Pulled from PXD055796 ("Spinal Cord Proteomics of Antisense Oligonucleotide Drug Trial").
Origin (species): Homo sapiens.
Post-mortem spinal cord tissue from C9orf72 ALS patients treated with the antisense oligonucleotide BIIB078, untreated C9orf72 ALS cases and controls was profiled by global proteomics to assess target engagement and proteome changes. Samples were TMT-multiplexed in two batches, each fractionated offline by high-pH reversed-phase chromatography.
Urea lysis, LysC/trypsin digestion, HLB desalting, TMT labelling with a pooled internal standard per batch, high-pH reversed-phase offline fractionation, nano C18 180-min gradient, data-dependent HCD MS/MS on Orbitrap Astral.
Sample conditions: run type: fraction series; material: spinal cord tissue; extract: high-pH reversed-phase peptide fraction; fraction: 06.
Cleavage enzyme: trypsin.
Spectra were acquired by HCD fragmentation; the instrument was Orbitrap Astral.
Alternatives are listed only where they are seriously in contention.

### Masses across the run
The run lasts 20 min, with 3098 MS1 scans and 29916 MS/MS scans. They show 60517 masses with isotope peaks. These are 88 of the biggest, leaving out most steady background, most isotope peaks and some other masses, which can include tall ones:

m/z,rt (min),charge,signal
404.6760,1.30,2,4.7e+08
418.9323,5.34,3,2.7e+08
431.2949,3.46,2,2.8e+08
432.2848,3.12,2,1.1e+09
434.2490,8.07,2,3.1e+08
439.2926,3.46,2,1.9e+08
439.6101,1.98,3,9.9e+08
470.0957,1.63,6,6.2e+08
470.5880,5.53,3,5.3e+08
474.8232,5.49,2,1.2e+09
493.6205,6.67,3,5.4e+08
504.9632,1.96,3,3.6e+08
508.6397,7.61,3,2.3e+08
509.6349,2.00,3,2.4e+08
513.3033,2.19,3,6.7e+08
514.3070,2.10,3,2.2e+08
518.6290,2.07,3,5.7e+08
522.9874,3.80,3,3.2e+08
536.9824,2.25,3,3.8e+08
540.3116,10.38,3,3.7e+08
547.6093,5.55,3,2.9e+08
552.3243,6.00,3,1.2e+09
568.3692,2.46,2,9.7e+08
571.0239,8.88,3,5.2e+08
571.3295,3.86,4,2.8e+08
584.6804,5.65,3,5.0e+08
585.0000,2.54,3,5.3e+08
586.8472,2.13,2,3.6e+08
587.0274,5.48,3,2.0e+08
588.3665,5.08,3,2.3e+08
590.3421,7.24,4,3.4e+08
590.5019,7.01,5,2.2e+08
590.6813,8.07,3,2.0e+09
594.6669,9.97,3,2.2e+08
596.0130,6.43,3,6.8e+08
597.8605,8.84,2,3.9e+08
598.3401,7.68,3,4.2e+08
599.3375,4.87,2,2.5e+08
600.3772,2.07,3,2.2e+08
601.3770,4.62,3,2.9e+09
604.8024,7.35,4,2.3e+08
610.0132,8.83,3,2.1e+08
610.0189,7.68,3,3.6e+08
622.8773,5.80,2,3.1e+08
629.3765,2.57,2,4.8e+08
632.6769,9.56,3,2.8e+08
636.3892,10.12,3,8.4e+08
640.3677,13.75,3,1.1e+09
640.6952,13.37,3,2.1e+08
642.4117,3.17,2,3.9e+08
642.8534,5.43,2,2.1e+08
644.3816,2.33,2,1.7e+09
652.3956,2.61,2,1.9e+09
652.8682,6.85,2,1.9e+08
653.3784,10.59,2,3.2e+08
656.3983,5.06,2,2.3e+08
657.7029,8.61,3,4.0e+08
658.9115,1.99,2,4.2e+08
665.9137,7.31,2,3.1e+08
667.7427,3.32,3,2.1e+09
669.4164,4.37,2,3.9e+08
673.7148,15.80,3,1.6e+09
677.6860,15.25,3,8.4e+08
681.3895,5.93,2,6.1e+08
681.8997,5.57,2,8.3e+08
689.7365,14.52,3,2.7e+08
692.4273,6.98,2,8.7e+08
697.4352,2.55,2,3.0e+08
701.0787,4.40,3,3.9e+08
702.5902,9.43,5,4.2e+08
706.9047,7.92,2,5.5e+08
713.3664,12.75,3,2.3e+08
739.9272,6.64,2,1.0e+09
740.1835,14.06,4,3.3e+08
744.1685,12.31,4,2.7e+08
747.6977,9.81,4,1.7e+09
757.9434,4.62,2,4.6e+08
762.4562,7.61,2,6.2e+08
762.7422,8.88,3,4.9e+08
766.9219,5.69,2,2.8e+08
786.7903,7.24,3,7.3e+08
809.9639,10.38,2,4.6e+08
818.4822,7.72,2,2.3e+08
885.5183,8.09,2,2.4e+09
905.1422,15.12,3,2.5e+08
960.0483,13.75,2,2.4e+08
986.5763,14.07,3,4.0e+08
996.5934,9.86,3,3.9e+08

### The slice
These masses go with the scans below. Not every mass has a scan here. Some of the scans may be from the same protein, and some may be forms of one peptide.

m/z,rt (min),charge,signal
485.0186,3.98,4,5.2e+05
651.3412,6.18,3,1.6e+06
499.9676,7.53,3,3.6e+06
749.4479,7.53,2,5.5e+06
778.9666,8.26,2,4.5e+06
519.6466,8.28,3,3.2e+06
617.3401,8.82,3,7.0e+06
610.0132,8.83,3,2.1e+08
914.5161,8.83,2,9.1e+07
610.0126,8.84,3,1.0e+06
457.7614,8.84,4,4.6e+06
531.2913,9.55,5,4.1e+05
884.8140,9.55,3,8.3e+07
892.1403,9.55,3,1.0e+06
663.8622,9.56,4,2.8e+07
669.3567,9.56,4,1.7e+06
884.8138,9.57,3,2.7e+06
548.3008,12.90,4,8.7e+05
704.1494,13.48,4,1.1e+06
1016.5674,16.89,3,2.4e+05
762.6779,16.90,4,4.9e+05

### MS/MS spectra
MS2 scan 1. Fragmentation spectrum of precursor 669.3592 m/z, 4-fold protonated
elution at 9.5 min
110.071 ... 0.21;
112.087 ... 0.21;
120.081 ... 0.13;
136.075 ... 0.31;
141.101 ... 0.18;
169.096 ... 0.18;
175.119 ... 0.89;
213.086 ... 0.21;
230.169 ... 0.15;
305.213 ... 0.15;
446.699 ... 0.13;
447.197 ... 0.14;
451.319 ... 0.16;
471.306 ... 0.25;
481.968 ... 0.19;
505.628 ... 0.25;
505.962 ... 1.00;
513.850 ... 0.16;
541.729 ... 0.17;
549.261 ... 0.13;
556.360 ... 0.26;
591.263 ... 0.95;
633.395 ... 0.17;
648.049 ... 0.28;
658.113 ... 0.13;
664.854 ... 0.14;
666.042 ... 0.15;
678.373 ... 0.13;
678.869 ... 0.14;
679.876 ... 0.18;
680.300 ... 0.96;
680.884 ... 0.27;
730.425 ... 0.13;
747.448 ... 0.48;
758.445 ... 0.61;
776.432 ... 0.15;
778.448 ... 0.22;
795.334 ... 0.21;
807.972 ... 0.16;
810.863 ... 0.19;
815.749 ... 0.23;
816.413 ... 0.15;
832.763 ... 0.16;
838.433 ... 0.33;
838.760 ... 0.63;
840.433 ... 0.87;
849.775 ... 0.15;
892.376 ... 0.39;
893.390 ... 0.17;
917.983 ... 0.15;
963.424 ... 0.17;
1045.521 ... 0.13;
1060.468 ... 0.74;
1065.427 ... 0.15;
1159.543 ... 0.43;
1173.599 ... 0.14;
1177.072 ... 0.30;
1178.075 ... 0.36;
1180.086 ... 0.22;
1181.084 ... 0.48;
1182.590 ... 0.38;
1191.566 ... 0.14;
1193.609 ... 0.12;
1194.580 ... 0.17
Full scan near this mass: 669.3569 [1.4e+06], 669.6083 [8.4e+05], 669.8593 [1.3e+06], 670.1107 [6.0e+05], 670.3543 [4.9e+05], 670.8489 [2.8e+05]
Peak labels: 112.09 imm(R-NH3), 120.08 imm(F), 175.12 y1, 305.21 intact tag, 446.70 y8^2, 447.20 y8^2 isotope, 471.31 b3^2, 549.26 y5, 556.36 b5^2, 633.40 b7^2, 664.85 p-H2O^4, 680.30 y6, 758.45 b9^2, 795.33 y7, 807.97 b10^2, 810.86 y16^2, 892.38 y8, 963.42 y9, 1060.47 y10, 1159.54 y11
Best hit: [TMTpro]-K[TMTpro]GFIGPGIDVPAPDMSTGER with a sodium ion in place of a proton (+21.982 Da); the site is not settled, 90%

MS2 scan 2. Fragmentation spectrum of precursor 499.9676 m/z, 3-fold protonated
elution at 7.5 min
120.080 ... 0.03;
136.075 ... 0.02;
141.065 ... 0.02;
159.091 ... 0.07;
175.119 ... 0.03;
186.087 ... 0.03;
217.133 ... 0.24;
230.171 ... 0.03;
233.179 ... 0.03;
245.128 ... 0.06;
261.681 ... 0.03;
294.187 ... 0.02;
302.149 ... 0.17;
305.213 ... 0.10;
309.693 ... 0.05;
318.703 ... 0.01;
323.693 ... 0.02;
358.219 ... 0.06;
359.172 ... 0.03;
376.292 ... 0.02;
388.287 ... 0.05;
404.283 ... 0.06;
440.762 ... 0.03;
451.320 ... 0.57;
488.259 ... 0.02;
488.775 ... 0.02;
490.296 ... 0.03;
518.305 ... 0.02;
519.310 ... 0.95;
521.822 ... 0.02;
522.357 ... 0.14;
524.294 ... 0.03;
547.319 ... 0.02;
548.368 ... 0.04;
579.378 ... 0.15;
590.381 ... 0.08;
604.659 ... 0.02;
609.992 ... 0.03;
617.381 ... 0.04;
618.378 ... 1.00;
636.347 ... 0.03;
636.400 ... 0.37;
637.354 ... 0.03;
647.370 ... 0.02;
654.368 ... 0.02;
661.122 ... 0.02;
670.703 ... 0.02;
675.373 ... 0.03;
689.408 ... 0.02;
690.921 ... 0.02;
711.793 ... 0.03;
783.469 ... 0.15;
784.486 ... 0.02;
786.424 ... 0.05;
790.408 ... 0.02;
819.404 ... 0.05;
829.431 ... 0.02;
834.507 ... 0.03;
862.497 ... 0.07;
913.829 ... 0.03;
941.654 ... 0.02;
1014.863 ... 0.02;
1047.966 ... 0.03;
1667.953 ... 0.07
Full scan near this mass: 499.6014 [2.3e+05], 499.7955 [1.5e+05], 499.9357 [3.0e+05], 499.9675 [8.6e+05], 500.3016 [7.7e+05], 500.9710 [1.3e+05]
Peak labels: 120.08 imm(F), 186.09 internal GGA, 217.13 internal PF-CO, 245.13 internal PF, 261.68 y2^2, 302.15 internal PFG, 305.21 intact tag, 318.70 y4^2, 359.17 internal PFGG, 404.28 b1, 440.76 y6^2, 451.32 y1, 490.30 y7^2, 519.31 b2, 522.36 y2, 579.38 y3, 590.38 a3, 618.38 b3, 636.40 y4, 783.47 y5, 834.51 a5, 862.50 b5
Best hit: [TMTpro]-VDVPFGGAK[TMTpro], 99%

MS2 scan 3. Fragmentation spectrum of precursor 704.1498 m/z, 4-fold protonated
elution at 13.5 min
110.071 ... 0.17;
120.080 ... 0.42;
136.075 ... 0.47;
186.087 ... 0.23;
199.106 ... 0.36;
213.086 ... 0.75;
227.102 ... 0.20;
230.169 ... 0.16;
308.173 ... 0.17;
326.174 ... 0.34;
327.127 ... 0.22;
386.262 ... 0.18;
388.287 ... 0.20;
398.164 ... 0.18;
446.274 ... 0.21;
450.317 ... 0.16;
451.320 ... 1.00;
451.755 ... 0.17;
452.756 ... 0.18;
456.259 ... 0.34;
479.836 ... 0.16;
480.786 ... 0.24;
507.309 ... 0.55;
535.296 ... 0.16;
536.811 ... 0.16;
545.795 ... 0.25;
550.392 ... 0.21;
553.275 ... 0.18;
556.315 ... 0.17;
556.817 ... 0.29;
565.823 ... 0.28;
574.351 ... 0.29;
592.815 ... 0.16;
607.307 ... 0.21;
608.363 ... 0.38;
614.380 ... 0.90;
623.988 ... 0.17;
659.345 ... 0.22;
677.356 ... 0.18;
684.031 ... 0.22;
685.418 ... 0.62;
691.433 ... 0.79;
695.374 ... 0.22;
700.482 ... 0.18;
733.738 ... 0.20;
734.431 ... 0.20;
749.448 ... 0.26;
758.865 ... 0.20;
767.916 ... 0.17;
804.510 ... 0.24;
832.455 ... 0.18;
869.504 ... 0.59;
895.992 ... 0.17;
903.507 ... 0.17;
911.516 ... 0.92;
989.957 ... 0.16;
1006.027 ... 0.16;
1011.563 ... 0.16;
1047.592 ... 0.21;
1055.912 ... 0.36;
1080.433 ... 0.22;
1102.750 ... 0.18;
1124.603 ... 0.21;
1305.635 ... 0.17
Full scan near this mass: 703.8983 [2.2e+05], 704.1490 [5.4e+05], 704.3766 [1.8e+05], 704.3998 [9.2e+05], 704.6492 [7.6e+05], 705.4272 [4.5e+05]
Peak labels: 136.08 imm(Y), 327.13 internal NPD, 398.16 internal ANPD, 451.32 y1, 456.26 y5^2, 574.35 b3-H2O, 614.38 y2, 685.42 y3, 691.43 b4, 767.92 y11^2, 804.51 b5, 911.52 y5, 1047.59 b8-H2O
Best hit: [TMTpro]-SLSVLSSSTIIANPDIPEAYK[TMTpro], 90%

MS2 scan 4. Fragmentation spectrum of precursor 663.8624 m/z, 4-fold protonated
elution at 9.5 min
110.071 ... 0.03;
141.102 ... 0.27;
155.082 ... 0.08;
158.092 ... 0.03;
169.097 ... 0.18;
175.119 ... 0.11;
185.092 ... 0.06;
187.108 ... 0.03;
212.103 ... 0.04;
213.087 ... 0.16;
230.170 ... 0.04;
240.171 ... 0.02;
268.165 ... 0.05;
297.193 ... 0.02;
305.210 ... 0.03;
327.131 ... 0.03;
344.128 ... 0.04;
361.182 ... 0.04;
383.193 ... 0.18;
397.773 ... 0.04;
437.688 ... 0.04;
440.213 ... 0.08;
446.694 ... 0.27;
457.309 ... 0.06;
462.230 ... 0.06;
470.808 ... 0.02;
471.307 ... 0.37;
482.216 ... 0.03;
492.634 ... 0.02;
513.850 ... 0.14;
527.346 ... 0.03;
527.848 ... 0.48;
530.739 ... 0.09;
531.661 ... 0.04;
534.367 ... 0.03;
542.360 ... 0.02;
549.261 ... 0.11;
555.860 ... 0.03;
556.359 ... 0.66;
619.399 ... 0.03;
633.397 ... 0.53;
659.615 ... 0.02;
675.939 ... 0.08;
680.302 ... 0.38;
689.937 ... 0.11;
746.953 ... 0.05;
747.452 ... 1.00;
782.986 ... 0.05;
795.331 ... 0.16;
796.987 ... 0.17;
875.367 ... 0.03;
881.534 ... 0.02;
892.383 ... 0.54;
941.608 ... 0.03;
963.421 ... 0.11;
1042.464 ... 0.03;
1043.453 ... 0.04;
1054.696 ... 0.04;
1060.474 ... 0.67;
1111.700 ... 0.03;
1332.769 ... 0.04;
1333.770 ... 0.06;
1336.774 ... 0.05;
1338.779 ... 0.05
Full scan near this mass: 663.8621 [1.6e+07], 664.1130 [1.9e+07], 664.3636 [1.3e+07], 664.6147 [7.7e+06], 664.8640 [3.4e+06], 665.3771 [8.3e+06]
Compared with scan 1, the neutral mass is about 21.99 Da lighter. Recurring here: that scan's y1, y5, y6, y7, y8, y8^2, y9 and y10. Shifted by that mass, divided by the ion's charge: scan 1's b9^2 to 747.45, b10^2 to 796.99.
Peak labels: 141.10 internal PA-CO, 155.08 internal GP, 158.09 y1-NH3, 169.10 internal PA, 175.12 y1, 185.09 internal PD-CO, 212.10 internal GPG, 213.09 internal PD, 268.17 internal IGP, 344.13 internal PDM, 361.18 y3, 383.19 internal PGID, 397.77 b2^2, 437.69 y8-H2O^2, 446.69 y8^2, 462.23 y4, 471.31 b3^2, 482.22 y9^2, 527.85 b4^2, 530.74 y10^2, 549.26 y5, 556.36 b5^2, 633.40 b7^2, 680.30 y6, 689.94 b8^2, 747.45 b9^2, 795.33 y7, 796.99 b10^2, 892.38 y8, 941.61 b3, 963.42 y9, 1042.46 y10-H2O, 1043.45 y10-NH3, 1054.70 b4, 1060.47 y10
Best hit: [TMTpro]-K[TMTpro]GFIGPGIDVPAPDMSTGER, 99%

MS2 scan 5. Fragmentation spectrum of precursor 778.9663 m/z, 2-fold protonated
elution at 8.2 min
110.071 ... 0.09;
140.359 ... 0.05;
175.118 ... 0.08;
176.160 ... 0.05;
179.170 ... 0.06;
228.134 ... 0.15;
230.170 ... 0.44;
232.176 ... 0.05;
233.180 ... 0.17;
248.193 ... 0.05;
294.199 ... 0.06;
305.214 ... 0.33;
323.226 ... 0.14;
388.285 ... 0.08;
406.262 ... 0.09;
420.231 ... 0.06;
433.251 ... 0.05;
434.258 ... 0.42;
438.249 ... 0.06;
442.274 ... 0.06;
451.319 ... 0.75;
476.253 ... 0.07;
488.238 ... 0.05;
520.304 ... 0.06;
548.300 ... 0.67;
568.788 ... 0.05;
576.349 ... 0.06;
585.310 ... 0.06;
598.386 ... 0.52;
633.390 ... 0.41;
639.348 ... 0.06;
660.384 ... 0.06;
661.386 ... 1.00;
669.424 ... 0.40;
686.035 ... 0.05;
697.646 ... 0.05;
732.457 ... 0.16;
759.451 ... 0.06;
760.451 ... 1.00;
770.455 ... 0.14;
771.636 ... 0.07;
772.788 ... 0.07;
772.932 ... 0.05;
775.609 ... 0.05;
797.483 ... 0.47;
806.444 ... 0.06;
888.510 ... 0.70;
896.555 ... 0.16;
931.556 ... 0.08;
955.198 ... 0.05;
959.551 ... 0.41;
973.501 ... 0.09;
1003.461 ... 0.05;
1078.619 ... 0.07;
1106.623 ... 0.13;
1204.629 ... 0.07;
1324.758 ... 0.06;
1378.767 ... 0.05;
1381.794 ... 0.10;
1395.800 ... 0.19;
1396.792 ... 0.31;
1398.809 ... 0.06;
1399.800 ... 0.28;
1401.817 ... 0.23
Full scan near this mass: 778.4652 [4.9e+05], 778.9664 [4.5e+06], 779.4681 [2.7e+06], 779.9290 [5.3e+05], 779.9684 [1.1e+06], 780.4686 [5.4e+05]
Peak labels: 228.13 internal NL, 305.21 intact tag, 406.26 a1, 434.26 b1, 451.32 y1, 520.30 a2, 548.30 b2, 598.39 y2, 633.39 a3, 661.39 b3, 669.42 y3, 732.46 a4, 760.45 b4, 770.46 p-NH3^2, 797.48 y4, 888.51 b5, 896.56 y5, 931.56 a6, 959.55 b6, 1078.62 a7, 1106.62 b7
Best hit: [TMTpro]-ENLVQAFK[TMTpro], 99%

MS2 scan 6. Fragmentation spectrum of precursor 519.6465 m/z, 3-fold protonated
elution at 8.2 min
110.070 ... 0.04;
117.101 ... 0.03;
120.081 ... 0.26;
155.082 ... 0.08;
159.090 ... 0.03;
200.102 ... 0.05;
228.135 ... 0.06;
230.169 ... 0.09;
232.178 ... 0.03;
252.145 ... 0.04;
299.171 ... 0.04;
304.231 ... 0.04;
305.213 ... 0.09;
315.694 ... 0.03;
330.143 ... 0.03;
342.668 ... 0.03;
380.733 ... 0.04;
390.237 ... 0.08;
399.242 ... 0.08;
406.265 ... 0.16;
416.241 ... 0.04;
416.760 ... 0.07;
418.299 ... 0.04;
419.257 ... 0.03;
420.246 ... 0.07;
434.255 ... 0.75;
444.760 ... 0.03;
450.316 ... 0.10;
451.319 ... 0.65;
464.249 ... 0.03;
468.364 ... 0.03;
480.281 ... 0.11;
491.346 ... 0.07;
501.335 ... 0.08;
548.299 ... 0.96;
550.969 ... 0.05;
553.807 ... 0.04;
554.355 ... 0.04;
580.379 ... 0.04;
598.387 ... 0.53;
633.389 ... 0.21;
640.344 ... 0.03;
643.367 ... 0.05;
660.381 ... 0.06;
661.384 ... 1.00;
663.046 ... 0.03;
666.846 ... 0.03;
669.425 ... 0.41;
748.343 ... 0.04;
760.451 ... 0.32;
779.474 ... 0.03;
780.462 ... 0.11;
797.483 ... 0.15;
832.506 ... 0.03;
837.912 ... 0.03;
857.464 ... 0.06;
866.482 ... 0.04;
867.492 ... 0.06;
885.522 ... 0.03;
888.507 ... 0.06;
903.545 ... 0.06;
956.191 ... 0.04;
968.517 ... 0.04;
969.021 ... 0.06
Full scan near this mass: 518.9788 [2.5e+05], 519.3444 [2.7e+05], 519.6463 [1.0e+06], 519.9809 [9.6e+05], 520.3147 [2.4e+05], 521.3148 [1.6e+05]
The same neutral mass as scan 5, in a different charge state and at about the same time. Recurring here: scan 5's b2, b3, b4, b5, y1, y2, y3 and y4.
Peak labels: 120.08 imm(F), 200.10 internal QA, 228.14 internal NL, 299.17 internal VQA, 305.21 intact tag, 399.24 y4^2, 406.27 a1, 434.26 b1, 451.32 y1, 548.30 b2, 580.38 y2-H2O, 598.39 y2, 633.39 a3, 643.37 b3-H2O, 661.38 b3, 669.43 y3, 760.45 b4, 779.47 y4-H2O, 780.46 y4-NH3, 797.48 y4, 888.51 b5
Best hit: [TMTpro]-ENLVQAFK[TMTpro], 99%

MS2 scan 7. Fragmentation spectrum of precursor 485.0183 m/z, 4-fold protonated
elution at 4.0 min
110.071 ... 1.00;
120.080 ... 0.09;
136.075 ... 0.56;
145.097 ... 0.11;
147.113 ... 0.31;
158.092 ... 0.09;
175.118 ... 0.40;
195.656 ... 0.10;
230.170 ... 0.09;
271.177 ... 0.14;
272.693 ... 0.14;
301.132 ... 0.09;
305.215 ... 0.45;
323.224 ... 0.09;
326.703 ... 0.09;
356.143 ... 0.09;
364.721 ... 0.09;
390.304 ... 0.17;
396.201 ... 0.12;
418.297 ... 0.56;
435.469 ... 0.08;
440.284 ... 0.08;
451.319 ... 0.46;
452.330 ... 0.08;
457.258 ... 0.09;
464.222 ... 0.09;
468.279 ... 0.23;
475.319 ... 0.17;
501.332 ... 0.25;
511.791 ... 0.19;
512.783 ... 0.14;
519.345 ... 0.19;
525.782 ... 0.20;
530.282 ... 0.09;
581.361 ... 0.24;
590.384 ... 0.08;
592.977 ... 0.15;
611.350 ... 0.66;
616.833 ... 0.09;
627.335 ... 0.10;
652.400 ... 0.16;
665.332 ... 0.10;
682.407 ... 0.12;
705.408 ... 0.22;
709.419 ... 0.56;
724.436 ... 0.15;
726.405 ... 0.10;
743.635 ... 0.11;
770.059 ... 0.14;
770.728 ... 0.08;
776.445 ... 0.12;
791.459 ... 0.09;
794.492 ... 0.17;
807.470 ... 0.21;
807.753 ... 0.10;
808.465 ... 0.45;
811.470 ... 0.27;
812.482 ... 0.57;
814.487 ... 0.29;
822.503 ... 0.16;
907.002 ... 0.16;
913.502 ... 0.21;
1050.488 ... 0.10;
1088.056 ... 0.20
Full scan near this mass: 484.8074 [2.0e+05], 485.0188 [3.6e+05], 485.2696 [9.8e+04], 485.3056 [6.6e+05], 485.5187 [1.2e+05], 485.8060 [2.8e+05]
Peak labels: 110.07 imm(H), 136.08 imm(Y), 305.22 intact tag, 390.30 a1, 418.30 b1, 451.32 y1, 457.26 b6^2, 501.33 b2-H2O, 512.78 y5^2, 519.35 b2, 525.78 b7^2, 590.38 b3, 611.35 y2, 616.83 y7^2, 665.33 y8-H2O^2, 705.41 b4, 724.44 y3, 776.45 b5, 913.50 b6
Best hit: [TMTpro]-LTADAHHYLC[Carbamidomethyl]K[TMTpro], 99%

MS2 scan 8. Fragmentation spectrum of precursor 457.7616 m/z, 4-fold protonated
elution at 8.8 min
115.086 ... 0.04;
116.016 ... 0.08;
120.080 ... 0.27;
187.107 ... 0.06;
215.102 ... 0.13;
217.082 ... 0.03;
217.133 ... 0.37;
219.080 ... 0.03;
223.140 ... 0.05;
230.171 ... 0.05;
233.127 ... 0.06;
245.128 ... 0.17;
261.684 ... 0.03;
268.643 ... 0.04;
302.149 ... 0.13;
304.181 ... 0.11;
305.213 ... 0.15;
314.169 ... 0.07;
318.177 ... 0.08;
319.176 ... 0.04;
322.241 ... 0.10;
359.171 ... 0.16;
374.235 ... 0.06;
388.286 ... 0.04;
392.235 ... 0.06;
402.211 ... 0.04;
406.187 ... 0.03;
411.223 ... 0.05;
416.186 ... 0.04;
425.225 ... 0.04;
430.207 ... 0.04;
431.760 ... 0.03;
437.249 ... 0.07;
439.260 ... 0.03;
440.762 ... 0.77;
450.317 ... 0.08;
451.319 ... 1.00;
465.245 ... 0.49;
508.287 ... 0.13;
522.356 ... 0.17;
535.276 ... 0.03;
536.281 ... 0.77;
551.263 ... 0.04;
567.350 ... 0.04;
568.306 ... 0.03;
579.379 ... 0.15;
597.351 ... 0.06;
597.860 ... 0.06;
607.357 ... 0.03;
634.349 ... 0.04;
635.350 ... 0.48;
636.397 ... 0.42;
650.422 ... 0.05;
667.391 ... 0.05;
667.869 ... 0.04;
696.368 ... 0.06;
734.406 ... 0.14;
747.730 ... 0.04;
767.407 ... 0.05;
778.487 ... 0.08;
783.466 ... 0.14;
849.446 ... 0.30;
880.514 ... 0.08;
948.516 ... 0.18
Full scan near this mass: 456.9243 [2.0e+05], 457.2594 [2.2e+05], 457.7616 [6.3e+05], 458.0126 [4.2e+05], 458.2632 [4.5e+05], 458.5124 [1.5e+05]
Compared with scan 2, the neutral mass is about 330.14 Da heavier. Shared peaks include scan 2's y1, y2, y2^2, y3, y4, y5 and y6^2. Moved by the same mass: that scan's b1 to 734.41 (b4 here), b2 to 849.45 (b5 here), b3 to 948.52 (b6 here).
Peak labels: 120.08 imm(F), 187.11 internal VD-CO, 215.10 internal VD, 217.13 internal PF-CO, 245.13 internal PF, 261.68 y2^2, 302.15 internal PFG, 305.21 intact tag, 314.17 internal VVD, 359.17 internal PFGG, 392.24 y5^2, 411.22 internal VDVP, 430.21 internal PFGGA, 437.25 a1, 440.76 y6^2, 451.32 y1, 465.25 b1, 508.29 a2, 522.36 y2, 536.28 b2, 579.38 y3, 597.35 y9^2, 607.36 a3, 635.35 b3, 636.40 y4, 734.41 b4, 783.47 y5, 849.45 b5, 880.51 y6, 948.52 b6
Best hit: [TMTpro]-C[Carbamidomethyl]AVVDVPFGGAK[TMTpro], 99%

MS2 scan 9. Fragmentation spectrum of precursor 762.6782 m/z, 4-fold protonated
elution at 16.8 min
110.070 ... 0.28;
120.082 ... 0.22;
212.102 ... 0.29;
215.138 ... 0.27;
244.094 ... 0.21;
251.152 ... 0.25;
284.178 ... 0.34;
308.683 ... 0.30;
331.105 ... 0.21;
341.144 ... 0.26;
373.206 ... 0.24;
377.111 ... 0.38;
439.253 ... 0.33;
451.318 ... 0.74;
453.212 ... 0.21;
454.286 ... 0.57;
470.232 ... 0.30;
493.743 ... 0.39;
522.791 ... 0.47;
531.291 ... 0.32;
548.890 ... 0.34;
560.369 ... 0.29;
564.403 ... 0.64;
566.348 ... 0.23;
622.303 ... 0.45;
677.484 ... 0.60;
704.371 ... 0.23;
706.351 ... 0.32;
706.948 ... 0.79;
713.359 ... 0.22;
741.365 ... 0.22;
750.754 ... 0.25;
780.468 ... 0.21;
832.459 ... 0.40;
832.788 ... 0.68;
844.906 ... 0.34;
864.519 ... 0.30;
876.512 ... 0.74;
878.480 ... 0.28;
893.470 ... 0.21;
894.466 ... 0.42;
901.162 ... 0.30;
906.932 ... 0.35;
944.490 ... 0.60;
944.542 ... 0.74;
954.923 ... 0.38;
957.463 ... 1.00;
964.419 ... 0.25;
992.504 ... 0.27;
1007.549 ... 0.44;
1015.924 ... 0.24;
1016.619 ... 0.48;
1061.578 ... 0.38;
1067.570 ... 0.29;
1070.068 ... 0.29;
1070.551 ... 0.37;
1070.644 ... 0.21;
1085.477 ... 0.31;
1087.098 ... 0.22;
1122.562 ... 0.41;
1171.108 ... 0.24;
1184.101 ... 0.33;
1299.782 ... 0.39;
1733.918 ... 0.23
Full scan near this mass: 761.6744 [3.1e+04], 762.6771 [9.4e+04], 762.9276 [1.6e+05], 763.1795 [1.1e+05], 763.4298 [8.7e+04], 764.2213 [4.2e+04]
Peak labels: 110.07 imm(H), 377.11 internal C[Carbamidomethyl]DT, 451.32 y1, 453.21 internal LDSH, 564.40 y2, 677.48 y3, 706.95 y10^2, 864.52 y13^2, 876.51 b5, 944.54 y14^2, 1016.62 y6, 1061.58 b7, 1299.78 y9
Best hit: [TMTpro]-VETELQGVC[Carbamidomethyl]DTVLGLLDSHLIK[TMTpro], 90%

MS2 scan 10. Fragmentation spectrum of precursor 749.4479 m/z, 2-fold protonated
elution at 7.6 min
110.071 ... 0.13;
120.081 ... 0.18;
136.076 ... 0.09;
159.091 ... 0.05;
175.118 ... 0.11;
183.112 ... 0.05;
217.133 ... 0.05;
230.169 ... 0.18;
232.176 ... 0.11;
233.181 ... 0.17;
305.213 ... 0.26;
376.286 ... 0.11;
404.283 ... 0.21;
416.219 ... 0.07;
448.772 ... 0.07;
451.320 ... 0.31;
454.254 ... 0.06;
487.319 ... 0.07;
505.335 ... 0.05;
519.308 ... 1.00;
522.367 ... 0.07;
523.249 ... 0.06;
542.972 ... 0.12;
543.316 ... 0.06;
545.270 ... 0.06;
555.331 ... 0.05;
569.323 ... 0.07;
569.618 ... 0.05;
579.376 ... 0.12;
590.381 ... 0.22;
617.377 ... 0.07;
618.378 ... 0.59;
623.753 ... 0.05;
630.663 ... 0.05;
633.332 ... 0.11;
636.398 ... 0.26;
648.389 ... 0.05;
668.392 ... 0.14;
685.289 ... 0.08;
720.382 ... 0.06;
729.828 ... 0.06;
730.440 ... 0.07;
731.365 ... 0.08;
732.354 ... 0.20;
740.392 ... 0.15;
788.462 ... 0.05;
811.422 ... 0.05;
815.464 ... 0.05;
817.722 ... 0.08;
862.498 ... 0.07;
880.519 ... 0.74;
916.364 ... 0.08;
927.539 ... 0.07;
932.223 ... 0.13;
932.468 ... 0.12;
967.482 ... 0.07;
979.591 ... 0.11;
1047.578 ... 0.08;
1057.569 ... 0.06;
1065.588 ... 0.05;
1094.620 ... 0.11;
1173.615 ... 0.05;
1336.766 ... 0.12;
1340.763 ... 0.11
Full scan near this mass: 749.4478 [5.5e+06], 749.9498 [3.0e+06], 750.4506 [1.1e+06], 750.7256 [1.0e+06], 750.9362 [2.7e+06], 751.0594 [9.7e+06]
The same neutral mass as scan 2, in a different charge state and at about the same time. Shared peaks include that scan's b1, b2, b3, b5, y1, y3 and y4.
Peak labels: 120.08 imm(F), 305.21 intact tag, 376.29 a1, 404.28 b1, 451.32 y1, 505.34 y2-NH3, 519.31 b2, 579.38 y3, 590.38 a3, 618.38 b3, 636.40 y4, 862.50 b5, 880.52 y6, 979.59 y7, 1047.58 b8, 1094.62 y8
Best hit: [TMTpro]-VDVPFGGAK[TMTpro], 99%

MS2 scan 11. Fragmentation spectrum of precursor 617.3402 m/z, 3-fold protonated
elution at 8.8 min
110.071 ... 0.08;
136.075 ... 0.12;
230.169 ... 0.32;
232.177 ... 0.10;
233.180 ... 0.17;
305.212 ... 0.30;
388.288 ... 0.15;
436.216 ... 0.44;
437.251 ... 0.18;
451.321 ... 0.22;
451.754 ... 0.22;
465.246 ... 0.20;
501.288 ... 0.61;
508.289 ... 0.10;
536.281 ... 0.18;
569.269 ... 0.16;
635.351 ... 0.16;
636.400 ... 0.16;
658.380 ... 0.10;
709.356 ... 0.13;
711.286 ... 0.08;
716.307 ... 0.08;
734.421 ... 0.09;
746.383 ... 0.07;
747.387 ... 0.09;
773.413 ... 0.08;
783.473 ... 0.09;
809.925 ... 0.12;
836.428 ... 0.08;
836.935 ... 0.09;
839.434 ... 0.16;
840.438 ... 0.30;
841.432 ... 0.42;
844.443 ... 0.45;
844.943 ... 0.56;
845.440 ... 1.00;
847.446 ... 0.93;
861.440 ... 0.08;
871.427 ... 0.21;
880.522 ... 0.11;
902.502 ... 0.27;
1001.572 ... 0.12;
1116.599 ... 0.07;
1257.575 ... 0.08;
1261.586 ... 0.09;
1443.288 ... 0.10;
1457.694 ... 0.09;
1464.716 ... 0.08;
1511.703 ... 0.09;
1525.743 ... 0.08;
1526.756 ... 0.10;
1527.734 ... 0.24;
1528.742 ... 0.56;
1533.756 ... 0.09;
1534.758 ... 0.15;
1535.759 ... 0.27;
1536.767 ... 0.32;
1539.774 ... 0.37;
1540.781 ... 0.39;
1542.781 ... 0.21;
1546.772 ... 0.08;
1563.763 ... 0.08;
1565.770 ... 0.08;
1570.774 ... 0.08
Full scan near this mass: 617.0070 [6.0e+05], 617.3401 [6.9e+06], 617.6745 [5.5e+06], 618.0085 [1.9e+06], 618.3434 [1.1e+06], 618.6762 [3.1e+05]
Peak labels: none made
Best hit: unidentified

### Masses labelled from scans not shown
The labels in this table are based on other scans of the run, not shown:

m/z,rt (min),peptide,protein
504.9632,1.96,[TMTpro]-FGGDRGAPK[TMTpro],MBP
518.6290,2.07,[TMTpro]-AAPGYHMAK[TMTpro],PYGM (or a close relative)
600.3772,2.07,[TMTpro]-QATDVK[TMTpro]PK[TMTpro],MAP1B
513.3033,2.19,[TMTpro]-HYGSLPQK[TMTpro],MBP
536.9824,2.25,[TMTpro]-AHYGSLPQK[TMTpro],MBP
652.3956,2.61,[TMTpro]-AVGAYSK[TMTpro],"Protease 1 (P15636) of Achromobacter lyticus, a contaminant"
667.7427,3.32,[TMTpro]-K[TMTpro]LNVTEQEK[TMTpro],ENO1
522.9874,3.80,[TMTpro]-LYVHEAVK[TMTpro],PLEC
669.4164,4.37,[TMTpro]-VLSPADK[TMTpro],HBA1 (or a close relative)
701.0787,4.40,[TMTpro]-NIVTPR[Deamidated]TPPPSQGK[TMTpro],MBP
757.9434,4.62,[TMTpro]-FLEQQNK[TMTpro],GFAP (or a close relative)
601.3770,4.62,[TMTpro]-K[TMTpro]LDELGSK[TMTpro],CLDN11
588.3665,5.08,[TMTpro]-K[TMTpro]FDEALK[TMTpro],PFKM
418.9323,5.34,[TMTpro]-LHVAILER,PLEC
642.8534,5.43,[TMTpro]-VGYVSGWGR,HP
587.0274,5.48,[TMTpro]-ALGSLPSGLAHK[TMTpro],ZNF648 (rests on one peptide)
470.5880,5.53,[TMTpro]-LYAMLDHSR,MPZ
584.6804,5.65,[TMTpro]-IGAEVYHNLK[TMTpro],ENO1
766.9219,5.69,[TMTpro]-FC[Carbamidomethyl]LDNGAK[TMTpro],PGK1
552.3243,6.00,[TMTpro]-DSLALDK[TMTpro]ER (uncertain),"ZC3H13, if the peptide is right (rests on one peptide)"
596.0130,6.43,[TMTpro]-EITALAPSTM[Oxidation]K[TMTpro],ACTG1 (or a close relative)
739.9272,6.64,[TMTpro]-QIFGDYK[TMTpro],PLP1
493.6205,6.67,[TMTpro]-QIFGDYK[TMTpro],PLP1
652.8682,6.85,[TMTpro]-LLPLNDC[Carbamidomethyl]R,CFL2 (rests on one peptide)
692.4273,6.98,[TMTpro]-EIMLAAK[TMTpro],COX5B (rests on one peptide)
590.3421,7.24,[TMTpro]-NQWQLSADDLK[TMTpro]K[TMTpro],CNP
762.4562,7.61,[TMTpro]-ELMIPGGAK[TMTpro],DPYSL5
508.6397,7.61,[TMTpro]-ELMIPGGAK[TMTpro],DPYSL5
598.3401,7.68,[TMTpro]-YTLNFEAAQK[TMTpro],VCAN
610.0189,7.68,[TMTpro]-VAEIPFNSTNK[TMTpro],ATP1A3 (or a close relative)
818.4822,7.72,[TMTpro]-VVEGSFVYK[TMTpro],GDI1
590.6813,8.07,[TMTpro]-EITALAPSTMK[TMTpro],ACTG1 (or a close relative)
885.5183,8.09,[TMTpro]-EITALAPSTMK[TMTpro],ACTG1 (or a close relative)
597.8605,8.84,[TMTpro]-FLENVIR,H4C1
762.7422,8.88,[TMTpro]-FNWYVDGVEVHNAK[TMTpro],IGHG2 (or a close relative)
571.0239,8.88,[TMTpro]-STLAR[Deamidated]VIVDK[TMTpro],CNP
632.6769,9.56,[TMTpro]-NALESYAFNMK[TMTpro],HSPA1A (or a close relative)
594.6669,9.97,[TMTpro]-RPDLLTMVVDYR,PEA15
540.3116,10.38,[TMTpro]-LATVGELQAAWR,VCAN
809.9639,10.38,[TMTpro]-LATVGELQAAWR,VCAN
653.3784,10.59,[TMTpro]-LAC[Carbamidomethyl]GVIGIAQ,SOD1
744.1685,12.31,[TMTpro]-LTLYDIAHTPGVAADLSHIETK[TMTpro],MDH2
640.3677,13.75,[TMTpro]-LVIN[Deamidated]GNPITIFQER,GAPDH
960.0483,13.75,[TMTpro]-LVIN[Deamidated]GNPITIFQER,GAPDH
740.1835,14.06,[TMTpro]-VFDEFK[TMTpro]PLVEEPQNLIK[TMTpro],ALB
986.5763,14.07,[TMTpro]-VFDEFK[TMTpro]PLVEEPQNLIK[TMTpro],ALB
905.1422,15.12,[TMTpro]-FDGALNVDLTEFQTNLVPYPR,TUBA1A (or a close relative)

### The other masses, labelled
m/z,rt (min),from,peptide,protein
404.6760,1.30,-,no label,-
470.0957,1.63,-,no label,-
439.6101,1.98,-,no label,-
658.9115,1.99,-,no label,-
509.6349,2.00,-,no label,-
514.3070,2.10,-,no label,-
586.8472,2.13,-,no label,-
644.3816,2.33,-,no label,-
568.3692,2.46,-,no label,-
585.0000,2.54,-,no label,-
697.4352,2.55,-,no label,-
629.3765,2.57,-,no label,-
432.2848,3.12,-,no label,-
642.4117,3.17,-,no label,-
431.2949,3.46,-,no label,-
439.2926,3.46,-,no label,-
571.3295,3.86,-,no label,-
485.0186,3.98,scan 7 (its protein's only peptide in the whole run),[TMTpro]-LTADAHHYLC[Carbamidomethyl]K[TMTpro],JAK2 (rests on one peptide)
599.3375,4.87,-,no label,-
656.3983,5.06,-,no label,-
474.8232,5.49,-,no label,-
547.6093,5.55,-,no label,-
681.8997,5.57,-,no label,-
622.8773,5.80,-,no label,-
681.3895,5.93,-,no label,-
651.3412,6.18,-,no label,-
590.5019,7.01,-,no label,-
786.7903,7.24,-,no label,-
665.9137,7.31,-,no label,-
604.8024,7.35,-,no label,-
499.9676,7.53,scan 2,[TMTpro]-VDVPFGGAK[TMTpro],GLUD1 (or a close relative)
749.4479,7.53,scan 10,[TMTpro]-VDVPFGGAK[TMTpro],GLUD1 (or a close relative)
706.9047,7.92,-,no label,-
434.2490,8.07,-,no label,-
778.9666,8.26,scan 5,[TMTpro]-ENLVQAFK[TMTpro],DMAC2L
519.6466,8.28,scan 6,[TMTpro]-ENLVQAFK[TMTpro],DMAC2L
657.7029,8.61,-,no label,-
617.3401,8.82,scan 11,no label,-
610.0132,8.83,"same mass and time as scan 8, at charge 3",[TMTpro]-C[Carbamidomethyl]AVVDVPFGGAK[TMTpro],GLUD1 (or a close relative)
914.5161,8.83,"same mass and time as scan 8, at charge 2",[TMTpro]-C[Carbamidomethyl]AVVDVPFGGAK[TMTpro],GLUD1 (or a close relative)
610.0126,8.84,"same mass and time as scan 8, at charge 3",[TMTpro]-C[Carbamidomethyl]AVVDVPFGGAK[TMTpro],GLUD1 (or a close relative)
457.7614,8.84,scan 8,[TMTpro]-C[Carbamidomethyl]AVVDVPFGGAK[TMTpro],GLUD1 (or a close relative)
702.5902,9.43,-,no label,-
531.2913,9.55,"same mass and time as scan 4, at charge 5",[TMTpro]-K[TMTpro]GFIGPGIDVPAPDMSTGER,GLUD1
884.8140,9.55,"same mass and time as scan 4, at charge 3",[TMTpro]-K[TMTpro]GFIGPGIDVPAPDMSTGER,GLUD1
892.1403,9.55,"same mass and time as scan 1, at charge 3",[TMTpro]-K[TMTpro]GFIGPGIDVPAPDMSTGER + a sodium ion in place of a proton (+21.982 Da) (site open),GLUD1
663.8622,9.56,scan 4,[TMTpro]-K[TMTpro]GFIGPGIDVPAPDMSTGER,GLUD1
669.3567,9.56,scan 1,[TMTpro]-K[TMTpro]GFIGPGIDVPAPDMSTGER with a sodium ion in place of a proton (+21.982 Da) (unlocalised),GLUD1
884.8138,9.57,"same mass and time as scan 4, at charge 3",[TMTpro]-K[TMTpro]GFIGPGIDVPAPDMSTGER,GLUD1
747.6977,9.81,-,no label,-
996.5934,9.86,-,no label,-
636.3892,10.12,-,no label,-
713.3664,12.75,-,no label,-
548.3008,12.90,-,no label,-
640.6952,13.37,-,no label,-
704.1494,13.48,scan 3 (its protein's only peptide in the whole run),[TMTpro]-SLSVLSSSTIIANPDIPEAYK[TMTpro],RPA1 (rests on one peptide)
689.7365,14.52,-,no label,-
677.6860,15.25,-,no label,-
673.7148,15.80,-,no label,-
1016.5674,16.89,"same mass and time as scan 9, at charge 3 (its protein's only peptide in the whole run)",[TMTpro]-VETELQGVC[Carbamidomethyl]DTVLGLLDSHLIK[TMTpro],SFN (rests on one peptide)
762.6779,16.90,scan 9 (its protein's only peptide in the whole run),[TMTpro]-VETELQGVC[Carbamidomethyl]DTVLGLLDSHLIK[TMTpro],SFN (rests on one peptide)

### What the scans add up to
- Scans 1, 2, 4, 8 and 10: 3 peptides of Glutamate dehydrogenase 1, mitochondrial (GLUD1, P00367). These scans cover residues 172-183 and 212-231 of its 558 residues. 2 of the peptides could also come from a close relative.